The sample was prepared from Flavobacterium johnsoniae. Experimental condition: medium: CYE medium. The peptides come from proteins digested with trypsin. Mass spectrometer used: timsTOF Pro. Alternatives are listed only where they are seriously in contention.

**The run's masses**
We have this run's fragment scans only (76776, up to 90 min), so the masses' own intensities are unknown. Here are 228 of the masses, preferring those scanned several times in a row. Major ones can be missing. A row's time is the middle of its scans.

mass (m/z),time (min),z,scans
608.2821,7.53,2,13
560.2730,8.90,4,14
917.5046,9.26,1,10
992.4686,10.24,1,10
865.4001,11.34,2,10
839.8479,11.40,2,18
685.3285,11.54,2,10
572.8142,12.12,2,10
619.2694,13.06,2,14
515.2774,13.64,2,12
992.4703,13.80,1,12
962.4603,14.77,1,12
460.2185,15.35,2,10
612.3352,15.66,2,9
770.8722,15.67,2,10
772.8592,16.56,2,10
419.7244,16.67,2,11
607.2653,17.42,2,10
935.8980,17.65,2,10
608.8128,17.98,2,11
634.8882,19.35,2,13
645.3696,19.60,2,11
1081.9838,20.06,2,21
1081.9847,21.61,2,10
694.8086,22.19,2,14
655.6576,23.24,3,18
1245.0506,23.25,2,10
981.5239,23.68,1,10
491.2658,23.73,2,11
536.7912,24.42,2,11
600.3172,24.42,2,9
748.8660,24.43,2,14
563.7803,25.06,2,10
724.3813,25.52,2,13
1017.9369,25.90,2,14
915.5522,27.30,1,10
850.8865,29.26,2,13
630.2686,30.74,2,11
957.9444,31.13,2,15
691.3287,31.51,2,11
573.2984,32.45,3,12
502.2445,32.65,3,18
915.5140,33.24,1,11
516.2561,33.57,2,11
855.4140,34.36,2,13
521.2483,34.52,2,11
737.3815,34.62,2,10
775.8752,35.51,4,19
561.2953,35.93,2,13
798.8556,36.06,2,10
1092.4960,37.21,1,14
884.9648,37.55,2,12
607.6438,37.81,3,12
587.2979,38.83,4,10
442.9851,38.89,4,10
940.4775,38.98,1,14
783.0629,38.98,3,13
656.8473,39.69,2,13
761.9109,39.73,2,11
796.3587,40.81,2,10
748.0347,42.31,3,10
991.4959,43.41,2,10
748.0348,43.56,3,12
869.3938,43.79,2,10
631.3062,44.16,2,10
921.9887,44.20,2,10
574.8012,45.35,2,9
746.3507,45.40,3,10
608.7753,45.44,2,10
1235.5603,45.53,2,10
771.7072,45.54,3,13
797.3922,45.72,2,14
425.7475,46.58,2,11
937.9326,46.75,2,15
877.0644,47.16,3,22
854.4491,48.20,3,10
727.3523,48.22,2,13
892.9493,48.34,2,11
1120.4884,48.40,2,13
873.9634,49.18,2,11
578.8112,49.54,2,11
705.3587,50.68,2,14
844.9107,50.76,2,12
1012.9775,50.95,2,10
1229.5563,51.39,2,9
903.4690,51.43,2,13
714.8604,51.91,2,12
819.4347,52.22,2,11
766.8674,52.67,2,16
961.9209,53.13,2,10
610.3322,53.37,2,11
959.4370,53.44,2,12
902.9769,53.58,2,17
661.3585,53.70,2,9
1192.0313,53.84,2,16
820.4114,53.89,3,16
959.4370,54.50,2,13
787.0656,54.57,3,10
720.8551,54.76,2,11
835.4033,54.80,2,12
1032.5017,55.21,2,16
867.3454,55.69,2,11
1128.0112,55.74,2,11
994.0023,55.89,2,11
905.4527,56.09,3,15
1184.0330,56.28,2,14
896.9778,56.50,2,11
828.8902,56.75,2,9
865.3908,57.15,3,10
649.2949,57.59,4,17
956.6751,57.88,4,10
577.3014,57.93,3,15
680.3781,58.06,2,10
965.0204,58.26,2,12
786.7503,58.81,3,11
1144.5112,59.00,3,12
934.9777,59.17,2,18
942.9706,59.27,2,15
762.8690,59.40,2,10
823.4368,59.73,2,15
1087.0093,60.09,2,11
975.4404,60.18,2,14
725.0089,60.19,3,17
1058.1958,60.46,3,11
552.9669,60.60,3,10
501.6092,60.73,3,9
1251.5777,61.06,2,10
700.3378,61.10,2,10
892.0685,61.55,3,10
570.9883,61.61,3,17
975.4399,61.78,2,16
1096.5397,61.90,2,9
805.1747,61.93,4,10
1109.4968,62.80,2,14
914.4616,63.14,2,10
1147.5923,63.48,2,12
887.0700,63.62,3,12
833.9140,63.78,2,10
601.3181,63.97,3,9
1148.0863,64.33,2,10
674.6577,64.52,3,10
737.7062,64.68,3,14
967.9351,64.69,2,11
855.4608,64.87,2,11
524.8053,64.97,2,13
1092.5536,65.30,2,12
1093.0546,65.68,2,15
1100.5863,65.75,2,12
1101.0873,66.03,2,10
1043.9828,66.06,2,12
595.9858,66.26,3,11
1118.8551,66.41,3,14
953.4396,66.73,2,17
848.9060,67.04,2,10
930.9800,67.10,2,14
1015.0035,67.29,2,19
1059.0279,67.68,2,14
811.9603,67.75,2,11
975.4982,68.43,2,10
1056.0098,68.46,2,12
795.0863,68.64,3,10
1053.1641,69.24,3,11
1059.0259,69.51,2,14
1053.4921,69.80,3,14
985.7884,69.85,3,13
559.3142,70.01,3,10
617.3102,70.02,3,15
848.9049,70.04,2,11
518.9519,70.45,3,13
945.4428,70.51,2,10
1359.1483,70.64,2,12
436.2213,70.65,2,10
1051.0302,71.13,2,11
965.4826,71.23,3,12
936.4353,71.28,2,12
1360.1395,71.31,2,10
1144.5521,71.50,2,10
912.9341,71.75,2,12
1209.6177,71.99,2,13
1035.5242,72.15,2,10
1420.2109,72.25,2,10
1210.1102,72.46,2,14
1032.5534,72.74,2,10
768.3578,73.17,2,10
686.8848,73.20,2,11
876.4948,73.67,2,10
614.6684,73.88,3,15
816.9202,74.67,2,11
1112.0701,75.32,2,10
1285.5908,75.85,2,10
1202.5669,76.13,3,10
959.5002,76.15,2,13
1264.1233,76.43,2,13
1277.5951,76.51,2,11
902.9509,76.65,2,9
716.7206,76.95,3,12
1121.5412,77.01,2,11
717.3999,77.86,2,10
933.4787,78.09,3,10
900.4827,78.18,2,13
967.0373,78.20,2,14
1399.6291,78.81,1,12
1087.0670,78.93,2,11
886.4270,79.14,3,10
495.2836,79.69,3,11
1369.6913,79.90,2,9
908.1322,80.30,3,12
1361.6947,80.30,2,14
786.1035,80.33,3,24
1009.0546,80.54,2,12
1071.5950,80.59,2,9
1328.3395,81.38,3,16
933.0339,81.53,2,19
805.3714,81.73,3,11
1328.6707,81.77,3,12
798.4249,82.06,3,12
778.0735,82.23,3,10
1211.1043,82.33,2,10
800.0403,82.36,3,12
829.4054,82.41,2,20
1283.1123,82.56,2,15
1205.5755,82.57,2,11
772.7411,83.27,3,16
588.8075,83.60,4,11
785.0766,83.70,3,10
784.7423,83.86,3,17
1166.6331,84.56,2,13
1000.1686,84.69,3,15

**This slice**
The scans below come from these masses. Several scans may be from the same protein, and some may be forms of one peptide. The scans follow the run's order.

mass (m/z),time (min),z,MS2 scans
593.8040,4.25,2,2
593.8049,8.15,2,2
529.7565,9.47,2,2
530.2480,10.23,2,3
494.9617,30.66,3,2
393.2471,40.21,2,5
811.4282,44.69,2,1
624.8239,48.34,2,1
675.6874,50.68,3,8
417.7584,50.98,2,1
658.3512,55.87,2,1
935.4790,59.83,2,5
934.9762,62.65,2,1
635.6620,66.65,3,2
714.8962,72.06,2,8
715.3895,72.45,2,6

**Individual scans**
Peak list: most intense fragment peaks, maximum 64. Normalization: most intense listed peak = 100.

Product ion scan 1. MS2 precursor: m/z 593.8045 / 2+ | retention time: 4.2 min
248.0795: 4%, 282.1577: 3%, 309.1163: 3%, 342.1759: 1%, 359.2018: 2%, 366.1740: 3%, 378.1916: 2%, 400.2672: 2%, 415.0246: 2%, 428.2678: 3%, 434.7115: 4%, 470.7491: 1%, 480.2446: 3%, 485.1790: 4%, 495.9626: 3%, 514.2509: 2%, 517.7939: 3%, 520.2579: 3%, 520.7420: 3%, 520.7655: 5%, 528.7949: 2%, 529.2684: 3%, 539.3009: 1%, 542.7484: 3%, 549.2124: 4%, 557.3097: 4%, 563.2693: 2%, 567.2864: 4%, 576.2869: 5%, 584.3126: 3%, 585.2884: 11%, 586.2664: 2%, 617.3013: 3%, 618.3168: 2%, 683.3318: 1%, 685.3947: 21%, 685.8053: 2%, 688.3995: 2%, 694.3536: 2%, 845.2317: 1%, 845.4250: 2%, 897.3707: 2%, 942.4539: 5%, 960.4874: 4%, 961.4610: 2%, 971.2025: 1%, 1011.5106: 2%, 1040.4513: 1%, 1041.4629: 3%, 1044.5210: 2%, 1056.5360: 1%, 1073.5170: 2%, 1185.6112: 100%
Peak assignments: y3 +PRK = 400.2672, y6 +PTS = 685.3947, y7 +C[Carbamidomethyl] = 845.4250, y8(2+) +N = 480.2446, y9 +N = 1073.5170, b3 +LNN = 342.1759, b9(2+) = 520.7420, y8-17 = 942.4539, b4-17 = 485.1790, precursor-17(2+) = 585.2884
Assignment: LNNC[Carbamidomethyl]PTSPRK
Estimated confidence: 99%
From: Large ribosomal subunit protein uL22 (rplV, A5FMZ5)

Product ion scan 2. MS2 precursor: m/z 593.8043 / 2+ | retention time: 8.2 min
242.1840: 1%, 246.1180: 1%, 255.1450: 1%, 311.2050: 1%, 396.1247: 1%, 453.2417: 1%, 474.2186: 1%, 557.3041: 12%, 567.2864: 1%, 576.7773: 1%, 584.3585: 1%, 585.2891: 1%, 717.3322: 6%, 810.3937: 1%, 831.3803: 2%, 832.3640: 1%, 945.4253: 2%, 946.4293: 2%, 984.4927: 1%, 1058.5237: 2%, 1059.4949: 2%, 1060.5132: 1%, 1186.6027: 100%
Peak assignments: y5 = 557.3041, y6 +C[Carbamidomethyl] = 717.3322, y7 +N = 831.3803, y8 +N = 945.4253, y9 +L = 1058.5237, b2 +KL = 242.1840, y2-17 = 255.1450, b4-17 = 453.2417, b7-18 = 810.3937, precursor-17(2+) = 585.2891, precursor = 1186.6027, y8+i = 946.4293
Assignment: KLNNC[Carbamidomethyl]PTSPR
Estimated confidence: 99%
From: Large ribosomal subunit protein uL22 (rplV, A5FMZ5)

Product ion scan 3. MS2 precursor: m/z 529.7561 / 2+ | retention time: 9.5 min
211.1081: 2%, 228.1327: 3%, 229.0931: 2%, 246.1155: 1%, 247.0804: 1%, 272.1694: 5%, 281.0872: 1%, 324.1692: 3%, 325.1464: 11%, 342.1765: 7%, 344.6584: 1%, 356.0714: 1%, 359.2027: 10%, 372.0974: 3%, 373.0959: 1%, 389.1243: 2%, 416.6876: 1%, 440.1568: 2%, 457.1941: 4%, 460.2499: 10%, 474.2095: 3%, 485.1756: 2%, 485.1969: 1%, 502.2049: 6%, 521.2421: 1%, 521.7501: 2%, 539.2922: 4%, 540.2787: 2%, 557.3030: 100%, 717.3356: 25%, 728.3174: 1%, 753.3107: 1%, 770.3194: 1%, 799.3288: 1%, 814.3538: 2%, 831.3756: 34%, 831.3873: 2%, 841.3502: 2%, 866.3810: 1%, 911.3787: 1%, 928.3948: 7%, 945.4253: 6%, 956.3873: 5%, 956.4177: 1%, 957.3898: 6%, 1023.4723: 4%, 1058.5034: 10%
Relative to scan 2, this peptide measures about 128.10 Da lighter. Recurring here: scan 2's y5, y6, y7 and y8.
Peak assignments: y2 +PR = 272.1694, y3 +S = 359.2027, y4 +T = 460.2499, y5 +P = 557.3030, y6 +C[Carbamidomethyl] = 717.3356, y7 +N = 831.3756, y8 +N = 945.4253, b2 +LN = 228.1327, b3 +N = 342.1765, b4 +C[Carbamidomethyl] = 502.2049, y5-18 = 539.2922, y5-17 = 540.2787, y7-17 = 814.3538, y8-17 = 928.3948, b2-17 = 211.1081, b3-18 = 324.1692, b3-17 = 325.1464, b4-17 = 485.1756, b7-17 = 770.3194, b8-18 = 866.3810, a4 = 474.2095, precursor-17(2+) = 521.2421, precursor = 1058.5034, int(NN) = 229.0931, int(NNC[Carbamidomethyl]) = 389.1243
Assignment: LNNC[Carbamidomethyl]PTSPR
Estimated confidence: 99%
From: Large ribosomal subunit protein uL22 (rplV, A5FMZ5)

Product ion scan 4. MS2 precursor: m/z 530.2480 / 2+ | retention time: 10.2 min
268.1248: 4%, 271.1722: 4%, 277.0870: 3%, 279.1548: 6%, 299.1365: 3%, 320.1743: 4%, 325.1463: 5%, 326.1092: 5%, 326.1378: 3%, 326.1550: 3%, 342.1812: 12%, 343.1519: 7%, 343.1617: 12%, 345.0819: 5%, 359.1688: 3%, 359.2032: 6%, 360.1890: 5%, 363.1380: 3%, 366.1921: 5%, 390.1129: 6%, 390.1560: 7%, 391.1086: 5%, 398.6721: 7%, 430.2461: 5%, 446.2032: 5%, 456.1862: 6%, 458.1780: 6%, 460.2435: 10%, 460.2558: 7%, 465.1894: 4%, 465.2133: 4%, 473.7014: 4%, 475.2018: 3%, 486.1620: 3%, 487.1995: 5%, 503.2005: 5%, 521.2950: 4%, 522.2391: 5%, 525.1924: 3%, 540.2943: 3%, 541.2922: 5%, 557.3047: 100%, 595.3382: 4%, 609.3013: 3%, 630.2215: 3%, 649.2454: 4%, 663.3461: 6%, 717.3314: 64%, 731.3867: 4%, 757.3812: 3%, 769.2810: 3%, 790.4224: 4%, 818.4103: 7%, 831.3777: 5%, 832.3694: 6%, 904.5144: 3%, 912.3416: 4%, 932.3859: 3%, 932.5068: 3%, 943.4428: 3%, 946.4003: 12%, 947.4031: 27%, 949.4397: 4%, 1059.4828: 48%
Relative to scan 3, the neutral mass is about 0.98 Da heavier. The peaks in common include scan 3's y3, y4, y5, y6 and y7. Shifted by that mass: that scan's b3 to 343.1617, b4 to 503.2005, y8 to 946.4003.
Peak assignments: y3 +SPR = 359.2032, y4 +T = 460.2558, y5 +P = 557.3047, y5(2+) = 279.1548, y6 +C[Carbamidomethyl] = 717.3314, y6(2+) = 359.1688, y7 +N = 831.3777, y8 +N[Deamidated] = 946.4003, y8(2+) = 473.7014, b3 +LN[Deamidated]N = 343.1617, b4 +C[Carbamidomethyl] = 503.2005, y3-17 = 342.1812, y8-17(2+) = 465.1894, b3-18 = 325.1463, b3-17 = 326.1378, b4-17 = 486.1620, precursor = 1059.4828
Assignment: LN[Deamidated]NC[Carbamidomethyl]PTSPR
Estimated confidence: 90%
Next best: LNN[Deamidated]C[Carbamidomethyl]PTSPR [5%]
From: Large ribosomal subunit protein uL22 (rplV, A5FMZ5)

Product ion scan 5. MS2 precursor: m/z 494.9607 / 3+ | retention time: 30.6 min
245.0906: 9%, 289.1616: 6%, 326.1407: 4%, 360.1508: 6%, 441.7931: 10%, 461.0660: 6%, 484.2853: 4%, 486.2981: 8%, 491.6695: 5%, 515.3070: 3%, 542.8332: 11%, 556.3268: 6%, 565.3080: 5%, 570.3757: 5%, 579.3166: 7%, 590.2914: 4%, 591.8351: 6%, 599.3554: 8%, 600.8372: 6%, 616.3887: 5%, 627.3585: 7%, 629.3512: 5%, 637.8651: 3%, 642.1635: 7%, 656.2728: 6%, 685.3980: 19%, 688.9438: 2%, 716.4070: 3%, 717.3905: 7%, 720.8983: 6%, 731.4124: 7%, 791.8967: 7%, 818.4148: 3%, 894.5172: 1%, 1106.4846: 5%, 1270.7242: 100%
Peak assignments: y6 = 716.4070, y9(2+) +LVR = 542.8332, y11 +AD = 1270.7242, y12(2+) +V = 685.3980, y10-17(2+) = 591.8351, y11-17(2+) = 627.3585, int(DLVR) = 484.2853
Assignment: LVADLVRGQKVER
Estimated confidence: 90%
From: Large ribosomal subunit protein uL22 (rplV, A5FMZ5)

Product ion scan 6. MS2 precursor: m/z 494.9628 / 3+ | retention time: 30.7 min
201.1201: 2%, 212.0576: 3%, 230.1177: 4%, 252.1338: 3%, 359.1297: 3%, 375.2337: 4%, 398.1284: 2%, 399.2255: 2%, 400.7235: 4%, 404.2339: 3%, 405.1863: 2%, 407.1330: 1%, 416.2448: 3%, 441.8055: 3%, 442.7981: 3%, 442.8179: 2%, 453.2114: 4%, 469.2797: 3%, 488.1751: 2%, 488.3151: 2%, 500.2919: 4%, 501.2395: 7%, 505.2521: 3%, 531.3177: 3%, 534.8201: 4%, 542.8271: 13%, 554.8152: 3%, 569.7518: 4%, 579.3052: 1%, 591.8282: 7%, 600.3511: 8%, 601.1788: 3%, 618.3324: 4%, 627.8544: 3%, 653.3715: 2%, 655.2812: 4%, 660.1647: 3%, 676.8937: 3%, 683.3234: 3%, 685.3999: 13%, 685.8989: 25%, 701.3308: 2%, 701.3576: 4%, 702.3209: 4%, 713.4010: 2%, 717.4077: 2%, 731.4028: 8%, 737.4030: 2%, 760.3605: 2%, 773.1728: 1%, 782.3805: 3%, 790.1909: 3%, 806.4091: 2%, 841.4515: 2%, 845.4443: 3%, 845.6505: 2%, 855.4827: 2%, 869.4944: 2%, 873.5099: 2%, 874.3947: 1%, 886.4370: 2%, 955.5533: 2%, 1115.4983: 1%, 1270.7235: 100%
The same precursor as scan 5 and at about the same time. Recurring here: that scan's y9(2+), y11 and y12(2+).
Peak assignments: y4 = 531.3177, y9(2+) = 542.8271, y10(2+) +D = 600.3511, y11 +A = 1270.7235, y12(2+) +V = 685.3999, b4 = 399.2255, y7-17 = 855.4827, y10-17(2+) = 591.8282, y12-17(2+) = 676.8937, b7-18(2+) = 375.2337, b8-17(2+) = 404.2339
Assignment: LVADLVRGQKVER
Estimated confidence: 90%
From: Large ribosomal subunit protein uL22 (rplV, A5FMZ5)

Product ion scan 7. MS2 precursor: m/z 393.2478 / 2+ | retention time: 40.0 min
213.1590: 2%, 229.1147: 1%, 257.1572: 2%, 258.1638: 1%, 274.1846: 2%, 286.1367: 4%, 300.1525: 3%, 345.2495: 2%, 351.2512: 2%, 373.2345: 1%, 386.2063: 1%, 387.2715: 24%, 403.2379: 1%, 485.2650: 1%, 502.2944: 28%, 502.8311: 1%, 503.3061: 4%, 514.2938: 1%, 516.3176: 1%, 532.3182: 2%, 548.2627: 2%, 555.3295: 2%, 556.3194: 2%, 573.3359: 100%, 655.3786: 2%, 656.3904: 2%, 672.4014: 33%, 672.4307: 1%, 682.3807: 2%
Peak assignments: y2 +VR = 274.1846, y3 +L = 387.2715, y4 +D = 502.2944, y5 +A = 573.3359, y6 +V = 672.4014, b2 +LV = 213.1590, y2-17 = 257.1572, y4-17 = 485.2650, y5-18 = 555.3295, y5-17 = 556.3194, y6-17 = 655.3786, int(VAD) = 286.1367, int(ADL) = 300.1525
Assignment: LVADLVR
Estimated confidence: 99%
From: Large ribosomal subunit protein uL22 (rplV, A5FMZ5)

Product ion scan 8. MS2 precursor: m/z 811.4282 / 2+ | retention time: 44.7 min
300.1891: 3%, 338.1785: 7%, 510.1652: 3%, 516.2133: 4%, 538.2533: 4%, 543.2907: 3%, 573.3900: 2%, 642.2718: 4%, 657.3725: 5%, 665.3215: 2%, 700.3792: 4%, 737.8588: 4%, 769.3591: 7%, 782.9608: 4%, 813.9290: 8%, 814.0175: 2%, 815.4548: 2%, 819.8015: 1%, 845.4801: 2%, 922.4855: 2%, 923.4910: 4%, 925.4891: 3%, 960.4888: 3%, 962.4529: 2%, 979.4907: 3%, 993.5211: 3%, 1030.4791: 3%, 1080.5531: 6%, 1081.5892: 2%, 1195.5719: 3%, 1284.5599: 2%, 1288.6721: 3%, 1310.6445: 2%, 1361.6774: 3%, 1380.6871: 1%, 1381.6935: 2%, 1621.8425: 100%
Peak assignments: y8 = 922.4855, y9 +A = 993.5211, y10 +S = 1080.5531, b10(2+) = 538.2533, precursor = 1621.8425
Assignment: IKADNSAPYDVLTSK
Estimated confidence: 90%
From: 3-oxoacyl-(Acyl-carrier-protein) synthase-like protein (Fjoh_1087, A5FKZ7)

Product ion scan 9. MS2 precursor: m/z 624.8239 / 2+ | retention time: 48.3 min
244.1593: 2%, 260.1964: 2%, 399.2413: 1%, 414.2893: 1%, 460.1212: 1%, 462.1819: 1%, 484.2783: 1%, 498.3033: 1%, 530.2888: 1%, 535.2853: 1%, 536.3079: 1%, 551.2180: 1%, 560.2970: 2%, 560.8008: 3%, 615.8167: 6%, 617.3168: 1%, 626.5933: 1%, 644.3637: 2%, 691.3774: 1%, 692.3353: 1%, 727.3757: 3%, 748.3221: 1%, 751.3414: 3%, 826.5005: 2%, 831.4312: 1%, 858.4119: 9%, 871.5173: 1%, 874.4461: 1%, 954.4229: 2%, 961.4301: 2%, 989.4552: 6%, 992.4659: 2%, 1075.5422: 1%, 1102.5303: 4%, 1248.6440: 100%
Peak assignments: y2 +LK = 260.1964, y7 = 751.3414, y10(2+) +IRV = 560.2970, b3 +EIR = 399.2413, b4 +V = 498.3033, b7 +DGG = 727.3757, b8 +M = 858.4119, b9 +M = 989.4552, b10 +L = 1102.5303, precursor-18(2+) = 615.8167, precursor = 1248.6440
Assignment: EIRVDGGMMLK
Estimated confidence: 99%
From: Large ribosomal subunit protein uL22 (rplV, A5FMZ5)

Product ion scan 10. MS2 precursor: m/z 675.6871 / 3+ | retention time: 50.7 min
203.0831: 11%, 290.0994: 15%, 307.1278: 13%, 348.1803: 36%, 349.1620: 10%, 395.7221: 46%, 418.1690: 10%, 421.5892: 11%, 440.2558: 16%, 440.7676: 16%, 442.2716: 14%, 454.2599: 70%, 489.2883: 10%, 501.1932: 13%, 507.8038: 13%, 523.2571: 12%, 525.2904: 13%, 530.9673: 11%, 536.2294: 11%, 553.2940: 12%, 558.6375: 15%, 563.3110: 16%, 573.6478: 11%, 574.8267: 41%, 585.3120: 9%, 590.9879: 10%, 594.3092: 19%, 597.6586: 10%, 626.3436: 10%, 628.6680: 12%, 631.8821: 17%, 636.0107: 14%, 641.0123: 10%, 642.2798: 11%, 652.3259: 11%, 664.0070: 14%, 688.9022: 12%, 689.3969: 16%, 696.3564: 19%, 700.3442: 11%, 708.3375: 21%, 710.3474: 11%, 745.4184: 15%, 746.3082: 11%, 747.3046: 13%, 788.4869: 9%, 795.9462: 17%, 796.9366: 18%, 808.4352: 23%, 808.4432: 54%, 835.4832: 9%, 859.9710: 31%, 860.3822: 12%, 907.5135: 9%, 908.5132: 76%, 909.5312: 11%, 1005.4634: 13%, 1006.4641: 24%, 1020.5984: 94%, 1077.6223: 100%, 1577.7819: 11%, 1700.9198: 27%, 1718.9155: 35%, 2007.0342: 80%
Peak assignments: y3 +SNS = 307.1278, y5 +TQ = 536.2294, y10 = 1005.4634, b5 = 594.3092, b6(2+) +T = 348.1803, b7 +I = 808.4432, b8 +V = 907.5135, b8(2+) = 454.2599, b9 +L = 1020.5984, b10 +G = 1077.6223, b11(2+) +A = 574.8267, b14(2+) +INN = 745.4184, b15(2+) +T = 795.9462, b16 +Q = 1718.9155, b16(2+) = 859.9710, y3-17 = 290.0994, y7-18 = 746.3082, y7-17 = 747.3046, y8-17 = 860.3822, b7-18(2+) = 395.7221, b16-18 = 1700.9198
Assignment: RSNHVTIVLGAINNTQSNS
Estimated confidence: 99%
From: Large ribosomal subunit protein uL22 (rplV, A5FMZ5)

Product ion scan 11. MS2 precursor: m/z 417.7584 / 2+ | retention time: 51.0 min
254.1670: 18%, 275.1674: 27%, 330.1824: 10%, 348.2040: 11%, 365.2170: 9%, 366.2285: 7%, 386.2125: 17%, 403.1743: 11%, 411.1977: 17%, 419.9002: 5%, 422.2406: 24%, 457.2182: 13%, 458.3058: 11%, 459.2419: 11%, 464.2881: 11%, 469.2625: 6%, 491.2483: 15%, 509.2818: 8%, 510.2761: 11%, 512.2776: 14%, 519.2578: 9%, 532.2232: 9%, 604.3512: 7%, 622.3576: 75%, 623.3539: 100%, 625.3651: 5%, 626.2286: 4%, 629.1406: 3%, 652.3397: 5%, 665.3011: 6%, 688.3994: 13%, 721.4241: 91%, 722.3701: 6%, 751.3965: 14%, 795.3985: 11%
Peak assignments: y2 +QK = 275.1674, y3 +F = 422.2406, y4 +S = 509.2818, y5 +L = 622.3576, y6 +V = 721.4241, b6 = 688.3994, y5-18 = 604.3512
Assignment: LVLSFQK
Estimated confidence: 99%
From: Uncharacterized protein (SAMN05444388_108187, A0A1M5RL73)

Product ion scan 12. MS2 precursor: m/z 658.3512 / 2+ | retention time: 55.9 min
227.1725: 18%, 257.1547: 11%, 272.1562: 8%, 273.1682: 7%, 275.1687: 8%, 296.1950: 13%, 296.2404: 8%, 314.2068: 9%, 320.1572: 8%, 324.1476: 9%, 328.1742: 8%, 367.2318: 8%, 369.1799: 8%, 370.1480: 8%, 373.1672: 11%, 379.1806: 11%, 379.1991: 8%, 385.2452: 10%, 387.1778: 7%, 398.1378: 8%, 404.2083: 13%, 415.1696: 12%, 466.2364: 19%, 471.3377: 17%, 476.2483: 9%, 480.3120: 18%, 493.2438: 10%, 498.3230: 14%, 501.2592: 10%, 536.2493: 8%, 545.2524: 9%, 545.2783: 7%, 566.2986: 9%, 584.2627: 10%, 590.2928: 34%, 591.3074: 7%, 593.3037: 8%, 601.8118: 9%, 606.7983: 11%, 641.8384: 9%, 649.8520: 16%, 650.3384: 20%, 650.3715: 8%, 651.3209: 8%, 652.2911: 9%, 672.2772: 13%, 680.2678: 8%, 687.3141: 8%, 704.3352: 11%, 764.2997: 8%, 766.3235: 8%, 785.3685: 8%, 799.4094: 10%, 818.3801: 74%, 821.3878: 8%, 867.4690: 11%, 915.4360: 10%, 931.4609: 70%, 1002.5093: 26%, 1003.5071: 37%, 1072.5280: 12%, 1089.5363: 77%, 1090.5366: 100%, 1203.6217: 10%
Peak assignments: y2 +QK = 275.1687, y3 +E = 404.2083, y4 +W = 590.2928, y5 +N = 704.3352, y6 +N = 818.3801, y7 +I = 931.4609, y7(2+) = 466.2364, y8 +A = 1002.5093, y9 +S = 1089.5363, y9(2+) = 545.2783, y10(2+) +L = 601.8118, b2 +LL = 227.1725, b3 +S = 314.2068, b4 +A = 385.2452, b5 +I = 498.3230, y5-17 = 687.3141, y8-17(2+) = 493.2438, y10-17(2+) = 593.3037, b3-18 = 296.1950, b4-18 = 367.2318, b5-18 = 480.3120, precursor-17(2+) = 649.8520, int(NNW) = 415.1696, y9+i = 1090.5366
Assignment: LLSAINNWEQK
Estimated confidence: 99%
From: Large ribosomal subunit protein uL22 (rplV, A5FMZ5)

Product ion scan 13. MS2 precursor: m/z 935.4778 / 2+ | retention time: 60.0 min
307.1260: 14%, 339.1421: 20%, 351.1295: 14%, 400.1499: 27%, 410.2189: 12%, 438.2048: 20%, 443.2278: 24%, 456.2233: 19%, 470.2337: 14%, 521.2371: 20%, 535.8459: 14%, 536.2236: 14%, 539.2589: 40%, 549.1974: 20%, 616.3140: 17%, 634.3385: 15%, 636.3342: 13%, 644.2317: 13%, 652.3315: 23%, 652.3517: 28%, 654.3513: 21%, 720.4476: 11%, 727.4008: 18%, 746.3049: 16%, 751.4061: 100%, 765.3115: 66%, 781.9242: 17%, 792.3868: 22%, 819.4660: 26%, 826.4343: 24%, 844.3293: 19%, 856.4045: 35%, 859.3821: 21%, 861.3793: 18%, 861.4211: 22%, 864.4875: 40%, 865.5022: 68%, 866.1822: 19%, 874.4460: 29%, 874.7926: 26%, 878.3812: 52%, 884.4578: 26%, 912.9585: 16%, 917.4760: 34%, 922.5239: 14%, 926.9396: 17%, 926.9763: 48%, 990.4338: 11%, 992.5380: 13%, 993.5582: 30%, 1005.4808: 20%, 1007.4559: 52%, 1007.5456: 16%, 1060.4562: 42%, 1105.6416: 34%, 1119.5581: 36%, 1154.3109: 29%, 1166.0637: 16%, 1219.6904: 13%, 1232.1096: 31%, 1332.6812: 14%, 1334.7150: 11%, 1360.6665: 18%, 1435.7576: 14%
Peak assignments: y3 +SNS = 307.1260, y5 +TQ = 536.2236, y7 +NN[Deamidated] = 765.3115, y8 +I = 878.3812, b3 +SNH = 339.1421, b4 +V = 438.2048, b5 +T = 539.2589, b6 +I = 652.3315, b7 +V = 751.4061, b8 +L = 864.4875, b10 +GA = 992.5380, b11 +I = 1105.6416, b12 +N = 1219.6904, b13 +N[Deamidated] = 1334.7150, b14 +T = 1435.7576, y16-17(2+) = 826.4343, b5-18 = 521.2371, b6-18 = 634.3385, b17-17(2+) = 874.4460, a4 = 410.2189, precursor-17(2+) = 926.9396
Assignment: SNHVTIVLGAINN[Deamidated]TQSNS
Estimated confidence: 70%
Next best: SNHVTIVLGAINNTQSNS selected as M+1 [10%]; SNHVTIVLGAIN[Deamidated]NTQSNS [5%]
From: Large ribosomal subunit protein uL22 (rplV, A5FMZ5)

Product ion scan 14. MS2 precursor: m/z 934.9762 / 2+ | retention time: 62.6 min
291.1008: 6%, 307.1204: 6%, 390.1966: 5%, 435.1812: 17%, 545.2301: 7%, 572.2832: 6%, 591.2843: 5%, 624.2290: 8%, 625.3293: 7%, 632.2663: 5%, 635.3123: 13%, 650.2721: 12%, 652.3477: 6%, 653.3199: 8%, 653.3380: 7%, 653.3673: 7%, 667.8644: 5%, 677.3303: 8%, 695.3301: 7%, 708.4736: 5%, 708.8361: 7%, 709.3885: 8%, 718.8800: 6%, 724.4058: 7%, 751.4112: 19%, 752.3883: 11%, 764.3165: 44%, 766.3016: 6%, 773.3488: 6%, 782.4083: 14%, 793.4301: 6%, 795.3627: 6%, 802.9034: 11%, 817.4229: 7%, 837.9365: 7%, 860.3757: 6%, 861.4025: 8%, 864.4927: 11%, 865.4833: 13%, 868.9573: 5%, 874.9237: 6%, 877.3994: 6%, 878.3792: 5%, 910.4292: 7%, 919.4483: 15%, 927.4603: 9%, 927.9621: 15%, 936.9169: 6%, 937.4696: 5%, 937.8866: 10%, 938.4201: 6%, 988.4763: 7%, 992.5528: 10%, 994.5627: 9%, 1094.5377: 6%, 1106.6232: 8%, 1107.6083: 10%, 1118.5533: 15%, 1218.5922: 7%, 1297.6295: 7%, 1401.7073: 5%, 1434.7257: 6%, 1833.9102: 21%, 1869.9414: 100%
Compared with scan 10, the neutral mass is about 156.10 Da lighter. Recurring here: that scan's y3. Moved by the same mass: scan 10's b7 to 652.3477 (b6 here), b8 to 751.4112 (b7 here), b9 to 864.4927 (b8 here).
Peak assignments: y3 +SNS = 307.1204, y4 +Q = 435.1812, y6 +NT = 650.2721, y7 +N = 764.3165, y8 +I = 877.3994, y11 +LGA = 1118.5533, b6 = 652.3477, b7 +V = 751.4112, b8 +L = 864.4927, b10 +GA = 992.5528, y6-18 = 632.2663, y8-17 = 860.3757, b6-17 = 635.3123
Assignment: SNHVTIVLGAINNTQSNS
Estimated confidence: 90%
From: Large ribosomal subunit protein uL22 (rplV, A5FMZ5)

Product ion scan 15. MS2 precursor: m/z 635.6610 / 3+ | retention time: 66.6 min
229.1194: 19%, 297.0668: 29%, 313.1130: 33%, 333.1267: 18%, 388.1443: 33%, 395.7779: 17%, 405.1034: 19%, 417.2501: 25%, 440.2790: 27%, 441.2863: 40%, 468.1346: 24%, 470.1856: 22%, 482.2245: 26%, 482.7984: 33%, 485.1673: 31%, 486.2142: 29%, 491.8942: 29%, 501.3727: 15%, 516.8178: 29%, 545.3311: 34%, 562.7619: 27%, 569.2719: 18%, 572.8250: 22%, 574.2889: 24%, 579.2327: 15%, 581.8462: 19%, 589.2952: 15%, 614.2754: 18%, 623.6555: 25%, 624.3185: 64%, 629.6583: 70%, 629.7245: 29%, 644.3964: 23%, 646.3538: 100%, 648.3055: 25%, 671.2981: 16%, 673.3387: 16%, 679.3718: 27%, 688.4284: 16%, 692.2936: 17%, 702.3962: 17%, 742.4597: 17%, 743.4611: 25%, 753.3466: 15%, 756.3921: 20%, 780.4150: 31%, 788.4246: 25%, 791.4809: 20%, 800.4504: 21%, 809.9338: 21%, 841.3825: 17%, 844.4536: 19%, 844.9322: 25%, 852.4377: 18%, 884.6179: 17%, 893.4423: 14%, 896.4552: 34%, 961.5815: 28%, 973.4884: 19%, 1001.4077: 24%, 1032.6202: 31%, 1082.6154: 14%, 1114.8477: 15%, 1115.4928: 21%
Peak assignments: y3 +EIR = 417.2501, y4 +K = 545.3311, y5 +V = 644.3964, y6 +F = 791.4809, y8 +GL = 961.5815, y9 +A = 1032.6202, y9(2+) = 516.8178, y12(2+) +LEE = 702.3962, y15(2+) +EGN = 852.4377, b4 = 388.1443, b10 = 1001.4077, y10-17(2+) = 572.8250, b3-18 = 313.1130, b5-17 = 485.1673, precursor-18(3+) = 629.6583, int(NLEE) = 486.2142
Assignment: NSEGNLEEAGLFVKEIR
Estimated confidence: 99%
From: Large ribosomal subunit protein uL22 (rplV, A5FMZ5)

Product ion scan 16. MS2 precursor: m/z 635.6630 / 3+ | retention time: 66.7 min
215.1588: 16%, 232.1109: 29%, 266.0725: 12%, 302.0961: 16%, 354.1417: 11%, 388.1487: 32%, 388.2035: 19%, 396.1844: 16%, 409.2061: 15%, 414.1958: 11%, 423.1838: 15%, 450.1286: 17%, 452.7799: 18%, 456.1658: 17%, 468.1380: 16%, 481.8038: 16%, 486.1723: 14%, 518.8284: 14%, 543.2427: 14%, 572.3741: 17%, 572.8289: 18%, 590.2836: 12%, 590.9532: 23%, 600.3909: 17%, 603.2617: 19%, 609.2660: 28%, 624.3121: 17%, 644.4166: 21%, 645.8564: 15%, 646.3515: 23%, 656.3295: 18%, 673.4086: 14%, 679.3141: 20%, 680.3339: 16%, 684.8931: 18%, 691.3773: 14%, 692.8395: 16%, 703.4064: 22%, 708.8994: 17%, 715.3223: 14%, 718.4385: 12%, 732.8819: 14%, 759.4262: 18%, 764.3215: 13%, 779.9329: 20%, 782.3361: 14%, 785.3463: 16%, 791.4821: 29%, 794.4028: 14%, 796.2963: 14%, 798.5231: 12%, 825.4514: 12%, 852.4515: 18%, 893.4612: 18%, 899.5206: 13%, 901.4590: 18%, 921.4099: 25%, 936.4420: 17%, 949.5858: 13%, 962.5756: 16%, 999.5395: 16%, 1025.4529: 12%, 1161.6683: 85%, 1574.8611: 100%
Same precursor as scan 15 and at about the same time. The peaks in common include that scan's b4, y6 and y15(2+).
Peak assignments: y5 = 644.4166, y6 +F = 791.4821, y7(2+) +L = 452.7799, y10 +EAG = 1161.6683, y11(2+) +E = 645.8564, y13(2+) +NL = 759.4262, y14 +G = 1574.8611, y15(2+) +E = 852.4515, b4 = 388.1487, y10-17(2+) = 572.8289
Assignment: NSEGNLEEAGLFVKEIR
Estimated confidence: 99%
From: Large ribosomal subunit protein uL22 (rplV, A5FMZ5)

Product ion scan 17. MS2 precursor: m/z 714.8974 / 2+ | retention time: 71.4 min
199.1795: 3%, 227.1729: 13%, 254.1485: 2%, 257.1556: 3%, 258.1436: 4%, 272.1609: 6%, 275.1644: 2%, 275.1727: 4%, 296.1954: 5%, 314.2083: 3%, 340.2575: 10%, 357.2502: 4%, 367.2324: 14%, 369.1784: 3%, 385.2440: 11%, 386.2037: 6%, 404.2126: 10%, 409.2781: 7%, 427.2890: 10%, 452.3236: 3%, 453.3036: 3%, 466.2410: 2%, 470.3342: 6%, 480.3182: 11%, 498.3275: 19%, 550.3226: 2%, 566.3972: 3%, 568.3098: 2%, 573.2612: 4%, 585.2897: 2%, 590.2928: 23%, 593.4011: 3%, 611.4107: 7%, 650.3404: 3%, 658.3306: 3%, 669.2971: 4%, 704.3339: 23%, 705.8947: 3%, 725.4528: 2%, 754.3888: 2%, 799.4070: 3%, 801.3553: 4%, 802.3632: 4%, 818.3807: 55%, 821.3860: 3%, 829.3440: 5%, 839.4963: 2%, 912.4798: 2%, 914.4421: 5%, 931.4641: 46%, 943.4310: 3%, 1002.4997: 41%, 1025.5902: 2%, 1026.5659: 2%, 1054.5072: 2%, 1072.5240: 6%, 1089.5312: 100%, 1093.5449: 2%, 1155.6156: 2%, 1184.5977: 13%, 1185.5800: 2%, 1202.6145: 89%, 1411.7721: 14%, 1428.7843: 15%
Relative to scan 12, the neutral mass is about 113.09 Da heavier. Recurring here: scan 12's y2, y3, y4, y5, y6, y7, y8 and y9. Shifted by that mass: that scan's b3 to 427.2890 (b4 here), b4 to 498.3275 (b5 here), b5 to 611.4107 (b6 here).
Peak assignments: y2 +QK = 275.1727, y3 +E = 404.2126, y4 +W = 590.2928, y5 +N = 704.3339, y6 +N = 818.3807, y7 +I = 931.4641, y8 +A = 1002.4997, y9 +S = 1089.5312, y10 +L = 1202.6145, b2 +LL = 227.1729, b3 +L = 340.2575, b4 +S = 427.2890, b5 +A = 498.3275, b6 +I = 611.4107, b7 +N = 725.4528, b8 +N = 839.4963, y2-17 = 258.1436, y3-18 = 386.2037, y4-17 = 573.2612, y6-17 = 801.3553, y7-17 = 914.4421, y10-18 = 1184.5977, y10-17 = 1185.5800, b4-18 = 409.2781, b5-18 = 480.3182, b6-18 = 593.4011, a2 = 199.1795, a5 = 470.3342, precursor-18(2+) = 705.8947, precursor = 1428.7843, int(LSA-18) = 254.1485, int(LSA) = 272.1609, int(LLS-18) = 296.1954, int(LLS) = 314.2083, int(LLSA) = 385.2440
Assignment: LLLSAINNWEQK
Estimated confidence: 99%
From: Large ribosomal subunit protein uL22 (rplV, A5FMZ5)

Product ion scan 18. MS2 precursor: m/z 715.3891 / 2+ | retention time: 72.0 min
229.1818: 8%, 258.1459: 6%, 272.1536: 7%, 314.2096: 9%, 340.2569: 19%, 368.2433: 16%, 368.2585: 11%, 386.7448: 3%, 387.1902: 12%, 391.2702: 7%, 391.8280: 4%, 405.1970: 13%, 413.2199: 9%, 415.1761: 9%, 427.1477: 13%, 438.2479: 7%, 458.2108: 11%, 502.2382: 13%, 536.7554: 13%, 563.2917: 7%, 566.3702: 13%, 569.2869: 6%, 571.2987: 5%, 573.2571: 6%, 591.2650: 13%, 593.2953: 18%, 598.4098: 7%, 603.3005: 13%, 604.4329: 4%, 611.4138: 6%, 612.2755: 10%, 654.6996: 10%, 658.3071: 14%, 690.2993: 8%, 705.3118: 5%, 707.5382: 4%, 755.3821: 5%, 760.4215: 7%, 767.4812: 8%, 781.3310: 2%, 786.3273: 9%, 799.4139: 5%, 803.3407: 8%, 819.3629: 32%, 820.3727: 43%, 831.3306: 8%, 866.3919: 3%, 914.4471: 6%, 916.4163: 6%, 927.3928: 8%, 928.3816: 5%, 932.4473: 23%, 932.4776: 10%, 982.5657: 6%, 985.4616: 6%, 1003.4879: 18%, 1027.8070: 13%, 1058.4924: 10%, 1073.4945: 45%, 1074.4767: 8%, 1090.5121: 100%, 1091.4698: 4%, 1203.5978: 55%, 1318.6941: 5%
Against scan 17, the neutral mass is about 0.98 Da heavier. Shared peaks include that scan's b3 and b6. Shifted by that mass: scan 17's y3 to 405.1970, y5 to 705.3118, y6 to 819.3629, y7 to 932.4473, y8 to 1003.4879.
Peak assignments: y3 +EQ[Deamidated]K = 405.1970, y5 +NW = 705.3118, y6 +N = 819.3629, y7 +I = 932.4473, y8 +A = 1003.4879, y8(2+) = 502.2382, y9 +S = 1090.5121, y10 +L = 1203.5978, b3 +LLL = 340.2569, b6 +SAI = 611.4138, y2-18 = 258.1459, y3-18 = 387.1902, y4-18 = 573.2571, y7-18 = 914.4471, y7-17(2+) = 458.2108, y8-18 = 985.4616, y9-17 = 1073.4945, y9-18(2+) = 536.7554, y10-18(2+) = 593.2953, int(LLS) = 314.2096
Assignment: LLLSAINNWEQ[Deamidated]K
Estimated confidence: 95%
From: Large ribosomal subunit protein uL22 (rplV, A5FMZ5)

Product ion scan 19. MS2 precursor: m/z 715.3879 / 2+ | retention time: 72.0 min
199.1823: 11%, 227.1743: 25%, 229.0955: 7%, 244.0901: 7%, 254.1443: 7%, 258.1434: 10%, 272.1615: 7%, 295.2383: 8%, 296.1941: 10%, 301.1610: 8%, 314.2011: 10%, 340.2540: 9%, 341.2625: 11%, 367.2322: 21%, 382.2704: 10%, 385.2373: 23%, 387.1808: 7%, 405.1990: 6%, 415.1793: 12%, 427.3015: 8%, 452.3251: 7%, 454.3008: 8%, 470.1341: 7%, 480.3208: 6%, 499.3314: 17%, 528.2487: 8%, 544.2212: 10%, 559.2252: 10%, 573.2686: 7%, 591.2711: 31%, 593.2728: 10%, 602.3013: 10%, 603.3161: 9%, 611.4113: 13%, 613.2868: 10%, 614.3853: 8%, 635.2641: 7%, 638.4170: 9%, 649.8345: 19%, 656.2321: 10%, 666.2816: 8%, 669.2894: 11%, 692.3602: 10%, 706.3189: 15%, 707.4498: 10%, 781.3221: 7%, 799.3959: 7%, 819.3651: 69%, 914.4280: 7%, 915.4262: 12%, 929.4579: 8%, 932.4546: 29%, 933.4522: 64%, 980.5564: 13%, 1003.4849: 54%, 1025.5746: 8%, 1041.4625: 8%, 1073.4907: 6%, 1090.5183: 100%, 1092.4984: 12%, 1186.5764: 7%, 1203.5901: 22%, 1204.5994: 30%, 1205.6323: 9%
Same precursor as scan 18 and at about the same time. Recurring here: scan 18's b3, b6, y3, y6, y7, y8, y9 and y10.
Peak assignments: y3 +EQ[Deamidated]K = 405.1990, y4 +W = 591.2711, y6 +NN = 819.3651, y7 +I = 932.4546, y8 +A = 1003.4849, y9 +S = 1090.5183, y10 +L = 1203.5901, y10(2+) = 602.3013, b2 +LL = 227.1743, b3 +L = 340.2540, b6 +SAI = 611.4113, b9 +NNW = 1025.5746, y2-18 = 258.1434, y3-18 = 387.1808, y4-18 = 573.2686, y7-18 = 914.4280, y7-17 = 915.4262, y9-17 = 1073.4907, y10-17 = 1186.5764, y11-18(2+) = 649.8345, b5-18 = 480.3208, b7-18 = 707.4498, a2 = 199.1823, int(LSA) = 272.1615, y10+i = 1204.5994
Assignment: LLLSAINNWEQ[Deamidated]K
Estimated confidence: 95%
From: Large ribosomal subunit protein uL22 (rplV, A5FMZ5)

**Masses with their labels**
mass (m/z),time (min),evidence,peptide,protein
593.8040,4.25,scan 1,LNNC[Carbamidomethyl]PTSPRK,rplV
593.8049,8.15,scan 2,KLNNC[Carbamidomethyl]PTSPR,rplV
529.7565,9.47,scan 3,LNNC[Carbamidomethyl]PTSPR,rplV
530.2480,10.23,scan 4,LN[Deamidated]NC[Carbamidomethyl]PTSPR (site uncertain),rplV
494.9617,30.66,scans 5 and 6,LVADLVRGQKVER,rplV
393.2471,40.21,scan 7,LVADLVR,rplV
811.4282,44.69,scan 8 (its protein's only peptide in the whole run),IKADNSAPYDVLTSK,3-oxoacyl-(Acyl-carrier-protein) synthase-like protein (A5FKZ7) (rests on one peptide)
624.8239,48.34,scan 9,EIRVDGGMMLK,rplV
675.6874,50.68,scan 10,RSNHVTIVLGAINNTQSNS,rplV
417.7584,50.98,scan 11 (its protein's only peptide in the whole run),LVLSFQK,Uncharacterized protein (A0A1M5RL73) (rests on one peptide)
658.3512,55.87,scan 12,LLSAINNWEQK,rplV
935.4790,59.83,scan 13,SNHVTIVLGAINN[Deamidated]TQSNS (modification uncertain),rplV
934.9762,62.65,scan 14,SNHVTIVLGAINNTQSNS,rplV
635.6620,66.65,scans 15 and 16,NSEGNLEEAGLFVKEIR,rplV
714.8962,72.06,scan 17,LLLSAINNWEQK,rplV
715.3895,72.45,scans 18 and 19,LLLSAINNWEQ[Deamidated]K,rplV

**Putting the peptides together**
- Scans 1, 2, 3, 4, 5, 6, 7, 9, 10, 12, 13, 14, 15, 16, 17, 18 and 19: 11 peptides of Large ribosomal subunit protein uL22 (rplV, A5FMZ5). These scans cover residues 23-33, 36-48, 67-103 and 119-137 of its 137 residues.